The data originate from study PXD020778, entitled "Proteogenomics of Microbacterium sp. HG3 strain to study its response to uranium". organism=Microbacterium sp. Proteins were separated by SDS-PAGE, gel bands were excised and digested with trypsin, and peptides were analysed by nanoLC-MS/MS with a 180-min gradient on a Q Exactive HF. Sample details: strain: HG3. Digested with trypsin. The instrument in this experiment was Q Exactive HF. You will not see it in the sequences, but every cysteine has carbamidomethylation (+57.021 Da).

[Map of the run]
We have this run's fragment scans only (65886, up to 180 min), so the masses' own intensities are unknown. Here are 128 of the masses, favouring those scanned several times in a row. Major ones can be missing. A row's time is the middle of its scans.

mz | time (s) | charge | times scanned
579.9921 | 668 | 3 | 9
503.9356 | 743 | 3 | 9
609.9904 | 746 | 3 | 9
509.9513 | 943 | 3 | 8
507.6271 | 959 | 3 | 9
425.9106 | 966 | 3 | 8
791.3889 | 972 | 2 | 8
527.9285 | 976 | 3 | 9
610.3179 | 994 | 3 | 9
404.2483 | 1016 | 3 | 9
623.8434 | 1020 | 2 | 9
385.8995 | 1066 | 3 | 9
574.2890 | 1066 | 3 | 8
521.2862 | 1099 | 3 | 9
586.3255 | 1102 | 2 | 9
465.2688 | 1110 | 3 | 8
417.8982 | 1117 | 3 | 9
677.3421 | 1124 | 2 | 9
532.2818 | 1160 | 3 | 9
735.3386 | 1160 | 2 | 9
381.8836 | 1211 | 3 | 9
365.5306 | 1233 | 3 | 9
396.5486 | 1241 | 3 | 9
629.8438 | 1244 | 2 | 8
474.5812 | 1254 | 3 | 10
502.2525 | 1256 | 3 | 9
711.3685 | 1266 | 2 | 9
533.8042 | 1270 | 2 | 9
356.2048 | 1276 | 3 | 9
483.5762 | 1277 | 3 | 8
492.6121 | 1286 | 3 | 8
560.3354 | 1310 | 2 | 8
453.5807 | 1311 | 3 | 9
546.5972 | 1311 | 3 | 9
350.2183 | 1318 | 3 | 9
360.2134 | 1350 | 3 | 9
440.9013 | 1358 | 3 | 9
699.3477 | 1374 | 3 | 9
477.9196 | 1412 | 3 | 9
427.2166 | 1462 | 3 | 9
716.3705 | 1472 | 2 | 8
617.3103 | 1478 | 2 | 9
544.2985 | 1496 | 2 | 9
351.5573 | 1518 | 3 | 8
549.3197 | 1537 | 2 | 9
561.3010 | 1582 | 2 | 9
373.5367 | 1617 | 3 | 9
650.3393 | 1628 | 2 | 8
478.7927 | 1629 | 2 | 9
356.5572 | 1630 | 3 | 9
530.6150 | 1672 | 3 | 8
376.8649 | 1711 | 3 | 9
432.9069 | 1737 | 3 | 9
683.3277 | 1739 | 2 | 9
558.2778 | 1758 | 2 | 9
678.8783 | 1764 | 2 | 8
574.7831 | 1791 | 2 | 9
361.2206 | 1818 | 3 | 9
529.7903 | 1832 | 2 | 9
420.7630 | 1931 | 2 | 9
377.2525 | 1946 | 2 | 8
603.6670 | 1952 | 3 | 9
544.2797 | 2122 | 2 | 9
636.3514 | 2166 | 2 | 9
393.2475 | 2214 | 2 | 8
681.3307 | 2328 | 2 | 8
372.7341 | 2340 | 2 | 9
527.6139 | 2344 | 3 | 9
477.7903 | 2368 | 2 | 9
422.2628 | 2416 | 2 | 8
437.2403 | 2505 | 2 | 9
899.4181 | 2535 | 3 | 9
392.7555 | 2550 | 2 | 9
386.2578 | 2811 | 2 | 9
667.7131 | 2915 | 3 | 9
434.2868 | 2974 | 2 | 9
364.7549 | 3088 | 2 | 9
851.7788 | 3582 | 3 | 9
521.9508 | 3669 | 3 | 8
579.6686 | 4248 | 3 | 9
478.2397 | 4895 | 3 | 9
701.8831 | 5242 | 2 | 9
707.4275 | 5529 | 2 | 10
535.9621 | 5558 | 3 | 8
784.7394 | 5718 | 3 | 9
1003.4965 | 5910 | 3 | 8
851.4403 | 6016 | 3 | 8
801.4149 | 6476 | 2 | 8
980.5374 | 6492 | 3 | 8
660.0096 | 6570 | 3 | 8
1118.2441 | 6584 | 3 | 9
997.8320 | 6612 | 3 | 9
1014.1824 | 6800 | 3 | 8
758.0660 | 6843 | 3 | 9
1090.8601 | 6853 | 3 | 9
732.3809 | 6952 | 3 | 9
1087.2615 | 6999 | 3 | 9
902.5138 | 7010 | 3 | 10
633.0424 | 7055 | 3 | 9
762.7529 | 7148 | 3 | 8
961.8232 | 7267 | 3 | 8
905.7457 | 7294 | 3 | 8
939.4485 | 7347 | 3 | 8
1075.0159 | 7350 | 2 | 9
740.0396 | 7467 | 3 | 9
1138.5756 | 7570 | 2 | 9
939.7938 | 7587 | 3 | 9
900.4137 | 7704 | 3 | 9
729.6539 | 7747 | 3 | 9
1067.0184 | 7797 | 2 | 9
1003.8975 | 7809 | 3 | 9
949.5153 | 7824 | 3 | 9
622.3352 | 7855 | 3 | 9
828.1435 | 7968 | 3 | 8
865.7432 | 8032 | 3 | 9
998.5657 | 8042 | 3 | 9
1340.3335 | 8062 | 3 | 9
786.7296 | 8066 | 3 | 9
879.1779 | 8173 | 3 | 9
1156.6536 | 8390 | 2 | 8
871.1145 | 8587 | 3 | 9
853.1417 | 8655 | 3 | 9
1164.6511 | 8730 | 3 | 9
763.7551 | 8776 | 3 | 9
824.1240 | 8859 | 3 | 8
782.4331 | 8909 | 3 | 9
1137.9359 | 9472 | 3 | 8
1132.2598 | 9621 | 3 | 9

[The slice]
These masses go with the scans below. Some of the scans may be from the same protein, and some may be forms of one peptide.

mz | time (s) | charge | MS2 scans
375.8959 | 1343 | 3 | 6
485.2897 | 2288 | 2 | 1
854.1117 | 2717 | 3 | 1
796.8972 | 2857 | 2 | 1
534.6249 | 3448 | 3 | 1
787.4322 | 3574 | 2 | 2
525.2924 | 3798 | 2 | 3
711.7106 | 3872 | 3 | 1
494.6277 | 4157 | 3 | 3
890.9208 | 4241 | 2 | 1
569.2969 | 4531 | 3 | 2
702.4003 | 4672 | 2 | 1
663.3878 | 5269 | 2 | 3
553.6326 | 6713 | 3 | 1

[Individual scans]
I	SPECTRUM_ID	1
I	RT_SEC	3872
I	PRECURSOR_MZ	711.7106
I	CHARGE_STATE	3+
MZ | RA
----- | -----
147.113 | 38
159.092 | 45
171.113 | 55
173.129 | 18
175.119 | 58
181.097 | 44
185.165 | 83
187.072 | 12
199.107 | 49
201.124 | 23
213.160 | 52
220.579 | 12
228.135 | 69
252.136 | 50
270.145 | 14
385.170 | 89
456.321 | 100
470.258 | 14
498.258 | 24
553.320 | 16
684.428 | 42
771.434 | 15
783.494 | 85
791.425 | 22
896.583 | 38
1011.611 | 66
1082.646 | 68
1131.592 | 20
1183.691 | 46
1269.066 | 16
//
Annotation: -
Possible sequences: not identified
Seems to contain ions of: AAPTADIVVEPLVK (2+, m/z 711.91): y1 147.113, y4 456.321, y6 684.428, y7 783.494, y8 896.583, y9 1011.611, y10 1082.646, y11 1183.691

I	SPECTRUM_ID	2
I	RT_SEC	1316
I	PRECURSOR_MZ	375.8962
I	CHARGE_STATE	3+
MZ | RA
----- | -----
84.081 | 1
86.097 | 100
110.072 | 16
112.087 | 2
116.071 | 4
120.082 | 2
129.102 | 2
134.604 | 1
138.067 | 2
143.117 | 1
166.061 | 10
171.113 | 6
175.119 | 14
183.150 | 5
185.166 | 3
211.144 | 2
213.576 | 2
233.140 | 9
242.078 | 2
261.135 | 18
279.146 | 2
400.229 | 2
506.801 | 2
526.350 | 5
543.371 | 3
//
Annotation:
  175.119 y1
  543.371 y4
  506.801 y9^2
  171.113 b2
  526.350 y4-17
  143.117 a2
  183.150 int PI-28
  211.144 int PI
  86.097 imm. L/I
  112.087 imm. R-17
Possible sequences:
- IGSDPILVRR (90%)
Source protein: SPFH domain-containing protein (PWF71_03425, A0AAJ5VCI7, Microbacterium maritypicum)

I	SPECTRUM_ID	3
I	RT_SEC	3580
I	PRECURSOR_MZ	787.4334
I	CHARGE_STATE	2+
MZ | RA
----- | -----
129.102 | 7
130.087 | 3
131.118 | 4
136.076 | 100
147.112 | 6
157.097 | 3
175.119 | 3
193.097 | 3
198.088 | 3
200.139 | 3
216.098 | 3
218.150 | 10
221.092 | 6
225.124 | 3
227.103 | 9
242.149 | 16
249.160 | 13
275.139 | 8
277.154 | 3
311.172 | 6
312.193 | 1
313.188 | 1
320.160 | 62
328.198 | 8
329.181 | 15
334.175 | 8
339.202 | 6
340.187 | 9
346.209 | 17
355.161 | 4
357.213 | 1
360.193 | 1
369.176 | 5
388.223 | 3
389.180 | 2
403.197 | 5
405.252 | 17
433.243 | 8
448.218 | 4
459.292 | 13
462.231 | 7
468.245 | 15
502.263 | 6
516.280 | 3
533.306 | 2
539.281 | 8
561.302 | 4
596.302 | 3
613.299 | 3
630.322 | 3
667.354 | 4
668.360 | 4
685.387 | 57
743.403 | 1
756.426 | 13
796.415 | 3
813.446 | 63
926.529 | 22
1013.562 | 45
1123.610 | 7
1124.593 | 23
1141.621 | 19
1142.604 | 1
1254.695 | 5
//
Annotation:
  147.112 y1
  218.150 y2
  346.209 y3
  459.292 y4
  685.387 y6
  756.426 y7
  813.446 y8
  926.529 y9
  1013.562 y10
  1141.621 y11
  1254.695 y12
  157.097 b2
  320.160 b3
  433.243 b4
  561.302 b5
  130.087 y1-17
  200.139 y2-18
  328.198 y3-18
  329.181 y3-17
  668.360 y6-17
  796.415 y8-17
  1123.610 y11-18
  1124.593 y11-17
  630.322 b6-18
  743.403 b7-18
  129.102 a2
  405.252 a4
  533.306 a5
  193.097 int GY-28
  198.088 int QS-18
  216.098 int QS
  221.092 int GY
  227.103 int PE
  242.149 int IQ
  249.160 int YI-28
  277.154 int YI
  313.188 int IQA
  334.175 int GYI
  339.202 int LGAP
  340.187 int PEI
  355.161 int GAPE
  462.231 int GYIQ
  468.245 int PEIQ
  539.281 int PEIQA
  136.076 imm. Y
Possible sequences:
- VGYIQSLGAPEIQAK (99%)
Source protein: SPFH domain-containing protein (PWF71_03425, A0AAJ5VCI7, Microbacterium maritypicum)

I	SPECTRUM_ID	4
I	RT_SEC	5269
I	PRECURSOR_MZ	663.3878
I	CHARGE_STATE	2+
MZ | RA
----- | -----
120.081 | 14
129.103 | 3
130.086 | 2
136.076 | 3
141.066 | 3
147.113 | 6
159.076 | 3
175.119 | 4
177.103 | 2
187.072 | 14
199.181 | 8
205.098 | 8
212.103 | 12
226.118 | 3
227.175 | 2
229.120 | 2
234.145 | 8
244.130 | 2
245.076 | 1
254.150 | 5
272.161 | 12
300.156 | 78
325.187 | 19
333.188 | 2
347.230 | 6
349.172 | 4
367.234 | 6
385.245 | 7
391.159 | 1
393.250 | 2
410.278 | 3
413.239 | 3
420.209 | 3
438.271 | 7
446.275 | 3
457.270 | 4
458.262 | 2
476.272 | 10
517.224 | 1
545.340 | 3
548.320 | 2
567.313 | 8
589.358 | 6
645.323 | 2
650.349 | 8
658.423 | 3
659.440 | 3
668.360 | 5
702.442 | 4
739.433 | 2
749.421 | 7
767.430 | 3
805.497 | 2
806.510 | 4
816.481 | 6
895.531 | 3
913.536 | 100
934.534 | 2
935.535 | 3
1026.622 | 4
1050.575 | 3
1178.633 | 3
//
Annotation:
  147.113 y1
  347.230 y3
  476.272 y4
  589.358 y5
  702.442 y6
  816.481 y7
  913.536 y8
  457.270 y8^2
  1026.622 y9
  187.072 b2
  300.156 b3
  413.239 b4
  129.103 y1-18
  130.086 y1-17
  458.262 y4-18
  895.531 y8-18
  159.076 a2
  272.161 a3
  385.245 a4
  199.181 int LI-28
  212.103 int PN
  227.175 int LI
  229.120 int DL
  325.187 int IPN
  438.271 int LIPN
  567.313 int PNLIE
  668.360 int PNLIET
Possible sequences:
- ADLIPNLIETVK (85%)
- ADLLPNLIETVK (10%)
Source protein: LemA family protein (F6W70_05135, A0A4Y4B5M3, Microbacterium maritypicum)
Another precursor seems to contribute: FGADEFLVLSAR (2+, m/z 662.85): y1 175.119, b2 205.098, y3 333.188, b4 391.159, y4 446.275, y5 545.340, y6 658.423, y7 805.497, y8 934.534

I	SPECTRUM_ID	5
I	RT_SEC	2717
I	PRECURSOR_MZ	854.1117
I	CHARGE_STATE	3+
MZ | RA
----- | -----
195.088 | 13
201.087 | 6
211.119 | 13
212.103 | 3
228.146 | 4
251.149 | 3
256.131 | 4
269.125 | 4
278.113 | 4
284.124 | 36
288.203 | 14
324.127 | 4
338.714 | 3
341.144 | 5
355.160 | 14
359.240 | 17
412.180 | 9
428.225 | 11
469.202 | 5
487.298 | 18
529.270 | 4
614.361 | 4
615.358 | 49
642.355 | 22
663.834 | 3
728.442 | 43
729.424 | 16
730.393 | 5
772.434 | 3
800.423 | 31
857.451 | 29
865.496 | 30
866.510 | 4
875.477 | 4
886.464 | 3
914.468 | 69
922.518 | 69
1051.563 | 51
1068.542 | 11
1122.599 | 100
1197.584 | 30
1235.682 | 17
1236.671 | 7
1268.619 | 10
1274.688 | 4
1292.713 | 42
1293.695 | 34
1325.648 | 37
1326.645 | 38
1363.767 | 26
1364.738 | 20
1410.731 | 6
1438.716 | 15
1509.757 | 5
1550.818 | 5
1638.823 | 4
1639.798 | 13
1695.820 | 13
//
Annotation:
  288.203 y2
  359.240 y3
  487.298 y4
  615.358 y5
  728.442 y6
  865.496 y7
  922.518 y8
  1051.563 y9
  1122.599 y10
  1235.682 y11
  1292.713 y12
  228.146 b2
  428.225 b4
  529.270 b5
  642.355 b6
  800.423 b8
  857.451 b9
  914.468 b10
  1068.542 b12
  1197.584 b13
  1268.619 b14
  1325.648 b15
  1438.716 b16
  1509.757 b17
  1638.823 b18
  1695.820 b19
  1274.688 y12-18
  211.119 b2-17
  256.131 b5-18^2
  614.361 a6
  772.434 a8
  1410.731 a16
  195.088 int GH
  201.087 int AE
  212.103 int GGP
  251.149 int HL
  269.125 int GGPG
  284.124 int PGE
  341.144 int GPGE
  355.160 int PGEA
  412.180 int PGEAG
  1326.645 b15+i
Possible sequences:
- ARAETLSAGGPGEAGIAEGHLQQALR (99%)
Source protein: LemA family protein (F6W70_05135, A0A4Y4B5M3, Microbacterium maritypicum)

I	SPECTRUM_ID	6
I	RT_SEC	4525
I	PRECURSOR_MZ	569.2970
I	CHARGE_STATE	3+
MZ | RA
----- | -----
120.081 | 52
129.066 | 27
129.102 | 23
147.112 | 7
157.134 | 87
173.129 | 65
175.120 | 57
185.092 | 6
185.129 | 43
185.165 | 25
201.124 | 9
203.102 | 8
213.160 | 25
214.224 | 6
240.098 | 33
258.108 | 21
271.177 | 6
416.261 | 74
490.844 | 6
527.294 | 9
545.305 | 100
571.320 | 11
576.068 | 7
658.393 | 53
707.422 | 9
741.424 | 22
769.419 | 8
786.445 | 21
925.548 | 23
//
Annotation:
  175.120 y1
  416.261 y4
  545.305 y5
  658.393 y6
  786.445 y7
  185.129 b2
  271.177 y2-17
  527.294 y5-18
  769.419 y7-17
  157.134 a2
  129.066 int GA
  185.092 int TT-18
  203.102 int TT
  240.098 int EQ-18
  258.108 int EQ
  120.081 imm. F
Possible sequences:
- AIEQFTTEQLEGALR (90%)
Source protein: SPFH domain-containing protein (PWF71_03425, A0AAJ5VCI7, Microbacterium maritypicum)

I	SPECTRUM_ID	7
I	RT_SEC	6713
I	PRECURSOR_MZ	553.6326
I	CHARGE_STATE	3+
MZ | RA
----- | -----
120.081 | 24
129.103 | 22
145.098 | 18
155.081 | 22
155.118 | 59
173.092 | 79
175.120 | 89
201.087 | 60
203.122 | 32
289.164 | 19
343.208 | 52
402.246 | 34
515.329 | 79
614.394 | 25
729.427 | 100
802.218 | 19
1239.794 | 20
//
Annotation:
  175.120 y1
  289.164 y2
  402.246 y3
  515.329 y4
  614.394 y5
  729.427 y6
  203.122 a2
  145.098 int TA-28
  155.081 int TA-18
  173.092 int TA
  201.087 int EA
Possible sequences:
- VMTAVDEALDVLINR (90%)
Source protein: Flagellar hook-associated protein 1 (flgK, A0AAJ5VCY2, Microbacterium maritypicum)

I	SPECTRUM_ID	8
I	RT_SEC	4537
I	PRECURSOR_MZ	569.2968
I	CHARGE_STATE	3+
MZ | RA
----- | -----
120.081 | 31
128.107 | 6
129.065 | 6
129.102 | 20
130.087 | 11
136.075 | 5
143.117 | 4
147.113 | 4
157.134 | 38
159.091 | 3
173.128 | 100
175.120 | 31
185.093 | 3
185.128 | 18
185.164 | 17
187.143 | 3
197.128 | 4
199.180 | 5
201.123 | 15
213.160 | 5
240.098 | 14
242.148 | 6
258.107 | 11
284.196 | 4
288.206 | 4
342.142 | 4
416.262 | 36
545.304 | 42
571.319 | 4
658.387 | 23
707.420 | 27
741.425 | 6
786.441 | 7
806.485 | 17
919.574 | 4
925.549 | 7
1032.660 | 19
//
The same precursor as scan 6 and at about the same time. Recurring here: scan 6's b2, y1, y4, y5, y6 and y7.
Annotation:
  175.120 y1
  288.206 y2
  416.262 y4
  545.304 y5
  658.387 y6
  786.441 y7
  185.128 b2
  157.134 a2
  129.065 int GA
  240.098 int EQ-18
  242.148 int QL
  258.107 int EQ
  120.081 imm. F
Possible sequences:
- AIEQFTTEQLEGALR (99%)
Source protein: SPFH domain-containing protein (PWF71_03425, A0AAJ5VCI7, Microbacterium maritypicum)

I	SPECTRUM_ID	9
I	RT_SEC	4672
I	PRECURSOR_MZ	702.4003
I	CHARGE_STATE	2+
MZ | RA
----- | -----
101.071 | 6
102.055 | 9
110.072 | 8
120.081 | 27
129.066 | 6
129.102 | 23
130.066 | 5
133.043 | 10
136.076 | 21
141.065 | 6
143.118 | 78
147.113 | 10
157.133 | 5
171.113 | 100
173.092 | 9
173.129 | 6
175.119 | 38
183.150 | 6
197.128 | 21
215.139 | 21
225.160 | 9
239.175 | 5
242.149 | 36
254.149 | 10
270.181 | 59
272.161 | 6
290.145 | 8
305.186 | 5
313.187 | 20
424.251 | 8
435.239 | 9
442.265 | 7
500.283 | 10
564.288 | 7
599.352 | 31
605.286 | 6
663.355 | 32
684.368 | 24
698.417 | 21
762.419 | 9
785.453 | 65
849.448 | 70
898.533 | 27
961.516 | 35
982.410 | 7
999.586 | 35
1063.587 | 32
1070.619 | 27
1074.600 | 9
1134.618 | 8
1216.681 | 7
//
Annotation:
  175.119 y1
  435.239 y3
  564.288 y4
  663.355 y5
  762.419 y6
  849.448 y7
  1063.587 y9
  1134.618 y10
  171.113 b2
  270.181 b3
  442.265 b5
  500.283 y4-64
  599.352 y5-64
  698.417 y6-64
  785.453 y7-64
  898.533 y8-64
  999.586 y9-64
  1070.619 y10-64
  1216.681 y11-17
  424.251 b5-18
  143.118 a2
  173.092 int AT
  197.128 int TL-18
  215.139 int TL
  254.149 int VAT-18
  272.161 int VAT
  102.055 imm. E
Possible sequences:
- GIVATLSVVELM[+15.9949]R (99%)
Source protein: SPFH domain-containing protein (PWF71_03425, A0AAJ5VCI7, Microbacterium maritypicum)

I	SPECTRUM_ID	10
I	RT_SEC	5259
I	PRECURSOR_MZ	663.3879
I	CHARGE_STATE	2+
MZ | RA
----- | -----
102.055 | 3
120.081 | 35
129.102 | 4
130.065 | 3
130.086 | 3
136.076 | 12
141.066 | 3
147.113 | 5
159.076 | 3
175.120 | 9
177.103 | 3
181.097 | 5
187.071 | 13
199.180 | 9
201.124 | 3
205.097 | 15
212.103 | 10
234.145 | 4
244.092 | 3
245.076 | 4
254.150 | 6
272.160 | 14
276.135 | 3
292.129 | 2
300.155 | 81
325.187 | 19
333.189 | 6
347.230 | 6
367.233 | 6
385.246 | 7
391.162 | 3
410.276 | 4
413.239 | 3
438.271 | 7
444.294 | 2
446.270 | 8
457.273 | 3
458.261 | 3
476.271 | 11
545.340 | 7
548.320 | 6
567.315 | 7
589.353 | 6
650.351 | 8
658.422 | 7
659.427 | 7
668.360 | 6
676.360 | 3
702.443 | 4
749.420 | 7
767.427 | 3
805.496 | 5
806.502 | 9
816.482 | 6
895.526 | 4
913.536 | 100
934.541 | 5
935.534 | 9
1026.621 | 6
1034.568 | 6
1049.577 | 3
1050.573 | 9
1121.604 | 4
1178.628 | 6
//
Same precursor as scan 4 and at about the same time. Recurring here: scan 4's y3, y4, y5, y6, y7, y8, y8^2 and y9.
Annotation:
  147.113 y1
  347.230 y3
  476.271 y4
  589.353 y5
  702.443 y6
  816.482 y7
  913.536 y8
  457.273 y8^2
  1026.621 y9
  187.071 b2
  300.155 b3
  413.239 b4
  129.102 y1-18
  130.086 y1-17
  458.261 y4-18
  895.526 y8-18
  159.076 a2
  272.160 a3
  385.246 a4
  201.124 int TV
  212.103 int PN
  325.187 int IPN
  438.271 int LIPN
  567.315 int PNLIE
  668.360 int PNLIET
  102.055 imm. E
Possible sequences:
- ADLIPNLIETVK (85%)
- ADLLPNLIETVK (10%)
Source protein: LemA family protein (F6W70_05135, A0A4Y4B5M3, Microbacterium maritypicum)
Another precursor seems to contribute: FGADEFLVLSAR (2+, m/z 662.85): y1 175.120, b2 205.097, b3 276.135, y3 333.189, b4 391.162, y4 446.270, y5 545.340, y6 658.422, y7 805.496, y8 934.541

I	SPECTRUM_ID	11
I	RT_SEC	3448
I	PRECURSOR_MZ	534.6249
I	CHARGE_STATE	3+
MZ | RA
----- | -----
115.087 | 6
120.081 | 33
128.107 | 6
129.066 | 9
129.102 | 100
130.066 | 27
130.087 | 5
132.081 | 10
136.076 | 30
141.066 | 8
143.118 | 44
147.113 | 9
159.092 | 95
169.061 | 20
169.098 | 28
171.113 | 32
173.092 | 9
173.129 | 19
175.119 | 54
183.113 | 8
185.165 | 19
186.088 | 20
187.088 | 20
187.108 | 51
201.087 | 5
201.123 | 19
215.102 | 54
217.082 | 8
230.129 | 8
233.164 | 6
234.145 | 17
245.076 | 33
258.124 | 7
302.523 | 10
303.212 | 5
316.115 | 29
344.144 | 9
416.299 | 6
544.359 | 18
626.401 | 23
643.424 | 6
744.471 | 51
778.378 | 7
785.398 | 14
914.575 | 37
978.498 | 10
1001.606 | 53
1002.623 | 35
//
Annotation:
  175.119 y1
  303.212 y2
  416.299 y3
  544.359 y4
  643.424 y5
  744.471 y6
  914.575 y8
  1001.606 y9
  215.102 b2
  344.144 b3
  626.401 y5-17
  187.108 a2
  143.118 int GI-28
  171.113 int GI
  173.092 int EA-28
  173.129 int TV-28
  183.113 int TV-18
  201.087 int EA
  201.123 int TV
  217.082 int DE-28
  230.129 int AW-28
  245.076 int DE
  258.124 int AW
  316.115 int DEA
  159.092 imm. W
Possible sequences:
- VDEAWSGITVQLKR (99%)
Source protein: LemA family protein (F6W70_05135, A0A4Y4B5M3, Microbacterium maritypicum)

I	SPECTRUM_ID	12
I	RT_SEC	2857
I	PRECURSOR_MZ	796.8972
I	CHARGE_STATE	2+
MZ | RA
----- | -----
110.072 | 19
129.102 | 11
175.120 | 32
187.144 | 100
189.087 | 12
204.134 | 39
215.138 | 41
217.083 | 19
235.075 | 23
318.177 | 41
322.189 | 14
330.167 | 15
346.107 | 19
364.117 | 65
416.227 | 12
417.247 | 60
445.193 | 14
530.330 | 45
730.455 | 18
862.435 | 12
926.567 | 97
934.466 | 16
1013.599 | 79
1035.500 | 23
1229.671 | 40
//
Annotation:
  204.134 y2
  318.177 y3
  417.247 y4
  530.330 y5
  926.567 y9
  1013.599 y10
  1229.671 y12
  217.083 b2
  364.117 b3
  129.102 y1-18
  346.107 b3-18
  189.087 a2
  235.075 int M[+15.9949]S
Possible sequences:
- SEM[+15.9949]SESPVTVIVNGK (99%)
Source protein: SPFH domain-containing protein (PWF71_03425, A0AAJ5VCI7, Microbacterium maritypicum)

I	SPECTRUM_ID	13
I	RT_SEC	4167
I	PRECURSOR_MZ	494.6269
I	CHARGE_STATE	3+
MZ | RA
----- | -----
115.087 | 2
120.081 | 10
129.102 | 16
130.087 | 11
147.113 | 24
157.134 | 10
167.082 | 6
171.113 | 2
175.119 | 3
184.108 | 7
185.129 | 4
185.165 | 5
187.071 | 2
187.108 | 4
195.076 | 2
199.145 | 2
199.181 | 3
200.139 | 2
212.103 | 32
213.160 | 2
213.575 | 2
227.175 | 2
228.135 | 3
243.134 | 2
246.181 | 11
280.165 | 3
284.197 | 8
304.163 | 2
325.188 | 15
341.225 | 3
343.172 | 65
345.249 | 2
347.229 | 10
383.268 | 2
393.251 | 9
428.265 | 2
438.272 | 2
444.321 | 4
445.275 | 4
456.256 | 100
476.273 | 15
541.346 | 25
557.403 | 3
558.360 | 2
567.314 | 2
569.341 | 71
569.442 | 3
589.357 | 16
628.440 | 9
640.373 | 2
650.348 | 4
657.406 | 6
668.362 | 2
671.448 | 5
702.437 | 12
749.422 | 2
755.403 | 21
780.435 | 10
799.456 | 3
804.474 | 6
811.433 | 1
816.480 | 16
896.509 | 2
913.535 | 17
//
Compared with scan 10, the neutral mass is about 156.10 Da heavier. Recurring here: scan 10's y1, y3, y4, y5, y6, y7 and y8. Moved by the same mass: that scan's b2 to 343.172 (b3 here), b3 to 456.256 (b4 here), b4 to 569.341 (b5 here).
Annotation:
  147.113 y1
  246.181 y2
  347.229 y3
  476.273 y4
  589.357 y5
  702.437 y6
  816.480 y7
  913.535 y8
  343.172 b3
  456.256 b4
  569.341 b5
  780.435 b7
  129.102 y1-18
  130.087 y1-17
  799.456 y7-17
  896.509 y8-17
  325.188 b6-17^2
  428.265 a4
  541.346 a5
  184.108 int PN-28
  187.071 int AD
  199.181 int LI-28
  200.139 int NL-28
  212.103 int PN
  227.175 int LI
  228.135 int NL
  243.134 int IE
  438.272 int LIPN
  567.314 int PNLIE
  668.362 int PNLIET
Possible sequences:
- RADLIPNLIETVK (85%)
- RADLLPNLIETVK (10%)
Source protein: LemA family protein (F6W70_05135, A0A4Y4B5M3, Microbacterium maritypicum)
Another precursor seems to contribute: VAVEQGGAVLLGGLAK (3+, m/z 494.63): b2 171.113, y5 445.275, y6 558.360, y7 671.448, b9 811.433

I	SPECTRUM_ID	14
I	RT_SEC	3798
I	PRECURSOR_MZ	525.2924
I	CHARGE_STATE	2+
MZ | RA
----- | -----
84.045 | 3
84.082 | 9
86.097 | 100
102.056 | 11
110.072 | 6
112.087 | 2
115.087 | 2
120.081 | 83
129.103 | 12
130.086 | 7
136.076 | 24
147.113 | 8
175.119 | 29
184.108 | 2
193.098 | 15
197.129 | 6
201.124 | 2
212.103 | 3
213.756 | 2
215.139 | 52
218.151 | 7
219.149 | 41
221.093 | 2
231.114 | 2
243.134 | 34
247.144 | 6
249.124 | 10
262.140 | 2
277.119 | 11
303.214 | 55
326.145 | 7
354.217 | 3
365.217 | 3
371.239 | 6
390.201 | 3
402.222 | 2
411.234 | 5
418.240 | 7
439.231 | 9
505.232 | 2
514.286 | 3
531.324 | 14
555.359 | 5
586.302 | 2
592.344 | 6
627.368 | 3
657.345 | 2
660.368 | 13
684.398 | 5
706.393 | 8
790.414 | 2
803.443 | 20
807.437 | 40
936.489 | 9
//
Annotation:
  147.113 y1
  218.151 y2
  365.217 y3
  592.344 y5
  706.393 y6
  803.443 y7
  402.222 y7^2
  247.144 b2
  129.103 y1-18
  130.086 y1-17
  201.124 y2-17
  219.149 a2
  184.108 int PN-28
  212.103 int PN
  326.145 int PNN
  439.231 int PNNL
  586.302 int PNNLF
  84.082 imm. K-17
  86.097 imm. L/I
  120.081 imm. F
Possible sequences:
- VFPNNLFAK (99%)
Source protein: LemA family protein (F6W70_05135, A0A4Y4B5M3, Microbacterium maritypicum)

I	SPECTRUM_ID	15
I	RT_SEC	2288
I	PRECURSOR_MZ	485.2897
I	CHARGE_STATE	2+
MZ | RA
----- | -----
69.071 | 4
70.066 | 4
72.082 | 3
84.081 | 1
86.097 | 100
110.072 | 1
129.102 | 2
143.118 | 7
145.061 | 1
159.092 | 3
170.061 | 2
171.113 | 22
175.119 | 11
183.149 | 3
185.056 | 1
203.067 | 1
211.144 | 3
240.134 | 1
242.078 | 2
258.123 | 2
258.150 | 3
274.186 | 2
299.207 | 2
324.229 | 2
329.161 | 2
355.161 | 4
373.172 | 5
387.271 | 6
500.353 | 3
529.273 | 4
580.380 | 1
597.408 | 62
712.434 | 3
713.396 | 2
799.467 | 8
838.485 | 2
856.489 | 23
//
Against scan 2, this peptide measures about 156.10 Da lighter. Recurring here: scan 2's b2 and y1. Moved by the same mass: that scan's y4 to 387.271 (y3 here).
Annotation:
  175.119 y1
  274.186 y2
  387.271 y3
  500.353 y4
  597.408 y5
  299.207 y5^2
  712.434 y6
  799.467 y7
  856.489 y8
  171.113 b2
  373.172 b4
  580.380 y5-17
  838.485 y8-18
  240.134 b3-18
  355.161 b4-18
  143.118 a2
  145.061 int GS
  183.149 int PI-28
  185.056 int SD-18
  203.067 int SD
  211.144 int PI
  324.229 int PIL
  70.066 imm. P
  72.082 imm. V
  86.097 imm. L/I
Possible sequences:
- IGSDPILVR (99%)
Source protein: SPFH domain-containing protein (PWF71_03425, A0AAJ5VCI7, Microbacterium maritypicum)

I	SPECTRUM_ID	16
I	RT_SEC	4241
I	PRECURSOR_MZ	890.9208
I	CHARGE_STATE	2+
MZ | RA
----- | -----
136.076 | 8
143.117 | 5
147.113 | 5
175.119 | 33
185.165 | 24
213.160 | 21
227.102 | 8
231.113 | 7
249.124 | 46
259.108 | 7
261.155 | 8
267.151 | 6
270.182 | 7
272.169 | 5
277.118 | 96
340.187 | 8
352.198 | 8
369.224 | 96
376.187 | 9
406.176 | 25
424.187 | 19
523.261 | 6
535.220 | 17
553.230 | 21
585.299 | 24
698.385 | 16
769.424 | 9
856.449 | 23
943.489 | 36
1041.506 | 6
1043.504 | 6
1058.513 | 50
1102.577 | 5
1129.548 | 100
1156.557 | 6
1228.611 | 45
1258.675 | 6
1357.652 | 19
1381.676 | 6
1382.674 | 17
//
Annotation:
  175.119 y1
  272.169 y2
  369.224 y3
  585.299 y5
  698.385 y6
  769.424 y7
  856.449 y8
  943.489 y9
  1058.513 y10
  1129.548 y11
  1228.611 y12
  1357.652 y13
  277.118 b2
  424.187 b3
  553.230 b4
  352.198 y3-17
  259.108 b2-18
  406.176 b3-18
  535.220 b4-18
  249.124 a2
  227.102 int EP
  376.187 int FEV
Possible sequences:
- EFFEVADSSAISEPPR (99%)
Source protein: LemA family protein (F6W70_05135, A0A4Y4B5M3, Microbacterium maritypicum)

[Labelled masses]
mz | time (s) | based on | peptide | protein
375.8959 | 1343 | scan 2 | IGSDPILVRR | SPFH domain-containing protein (A0AAJ5VCI7)
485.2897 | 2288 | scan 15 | IGSDPILVR | SPFH domain-containing protein (A0AAJ5VCI7)
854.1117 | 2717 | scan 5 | ARAETLSAGGPGEAGIAEGHLQQALR | LemA family protein (A0A4Y4B5M3)
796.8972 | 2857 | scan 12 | SEM[+15.9949]SESPVTVIVNGK | SPFH domain-containing protein (A0AAJ5VCI7)
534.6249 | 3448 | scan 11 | VDEAWSGITVQLKR | LemA family protein (A0A4Y4B5M3)
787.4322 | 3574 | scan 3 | VGYIQSLGAPEIQAK | SPFH domain-containing protein (A0AAJ5VCI7)
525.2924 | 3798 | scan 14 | VFPNNLFAK | LemA family protein (A0A4Y4B5M3)
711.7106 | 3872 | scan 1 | no label | -
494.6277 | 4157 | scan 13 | RADLIPNLIETVK | LemA family protein (A0A4Y4B5M3)
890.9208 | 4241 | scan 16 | EFFEVADSSAISEPPR | LemA family protein (A0A4Y4B5M3)
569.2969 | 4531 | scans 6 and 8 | AIEQFTTEQLEGALR | SPFH domain-containing protein (A0AAJ5VCI7)
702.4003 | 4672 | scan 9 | GIVATLSVVELM[+15.9949]R | SPFH domain-containing protein (A0AAJ5VCI7)
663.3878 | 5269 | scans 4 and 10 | ADLIPNLIETVK | LemA family protein (A0A4Y4B5M3)
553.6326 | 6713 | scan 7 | VMTAVDEALDVLINR | flgK

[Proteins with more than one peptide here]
- Scans 2, 3, 6, 8, 9, 12 and 15: 6 peptides of SPFH domain-containing protein (PWF71_03425, A0AAJ5VCI7, Microbacterium maritypicum). These scans cover residues 66-80, 124-133, 144-171 and 207-221 of its 534 residues.
- Scans 4, 5, 10, 11, 13, 14 and 16: 6 peptides of LemA family protein (F6W70_05135, A0A4Y4B5M3, Microbacterium maritypicum). These scans cover residues 35-61, 77-102, 154-162 and 170-185 of its 188 residues.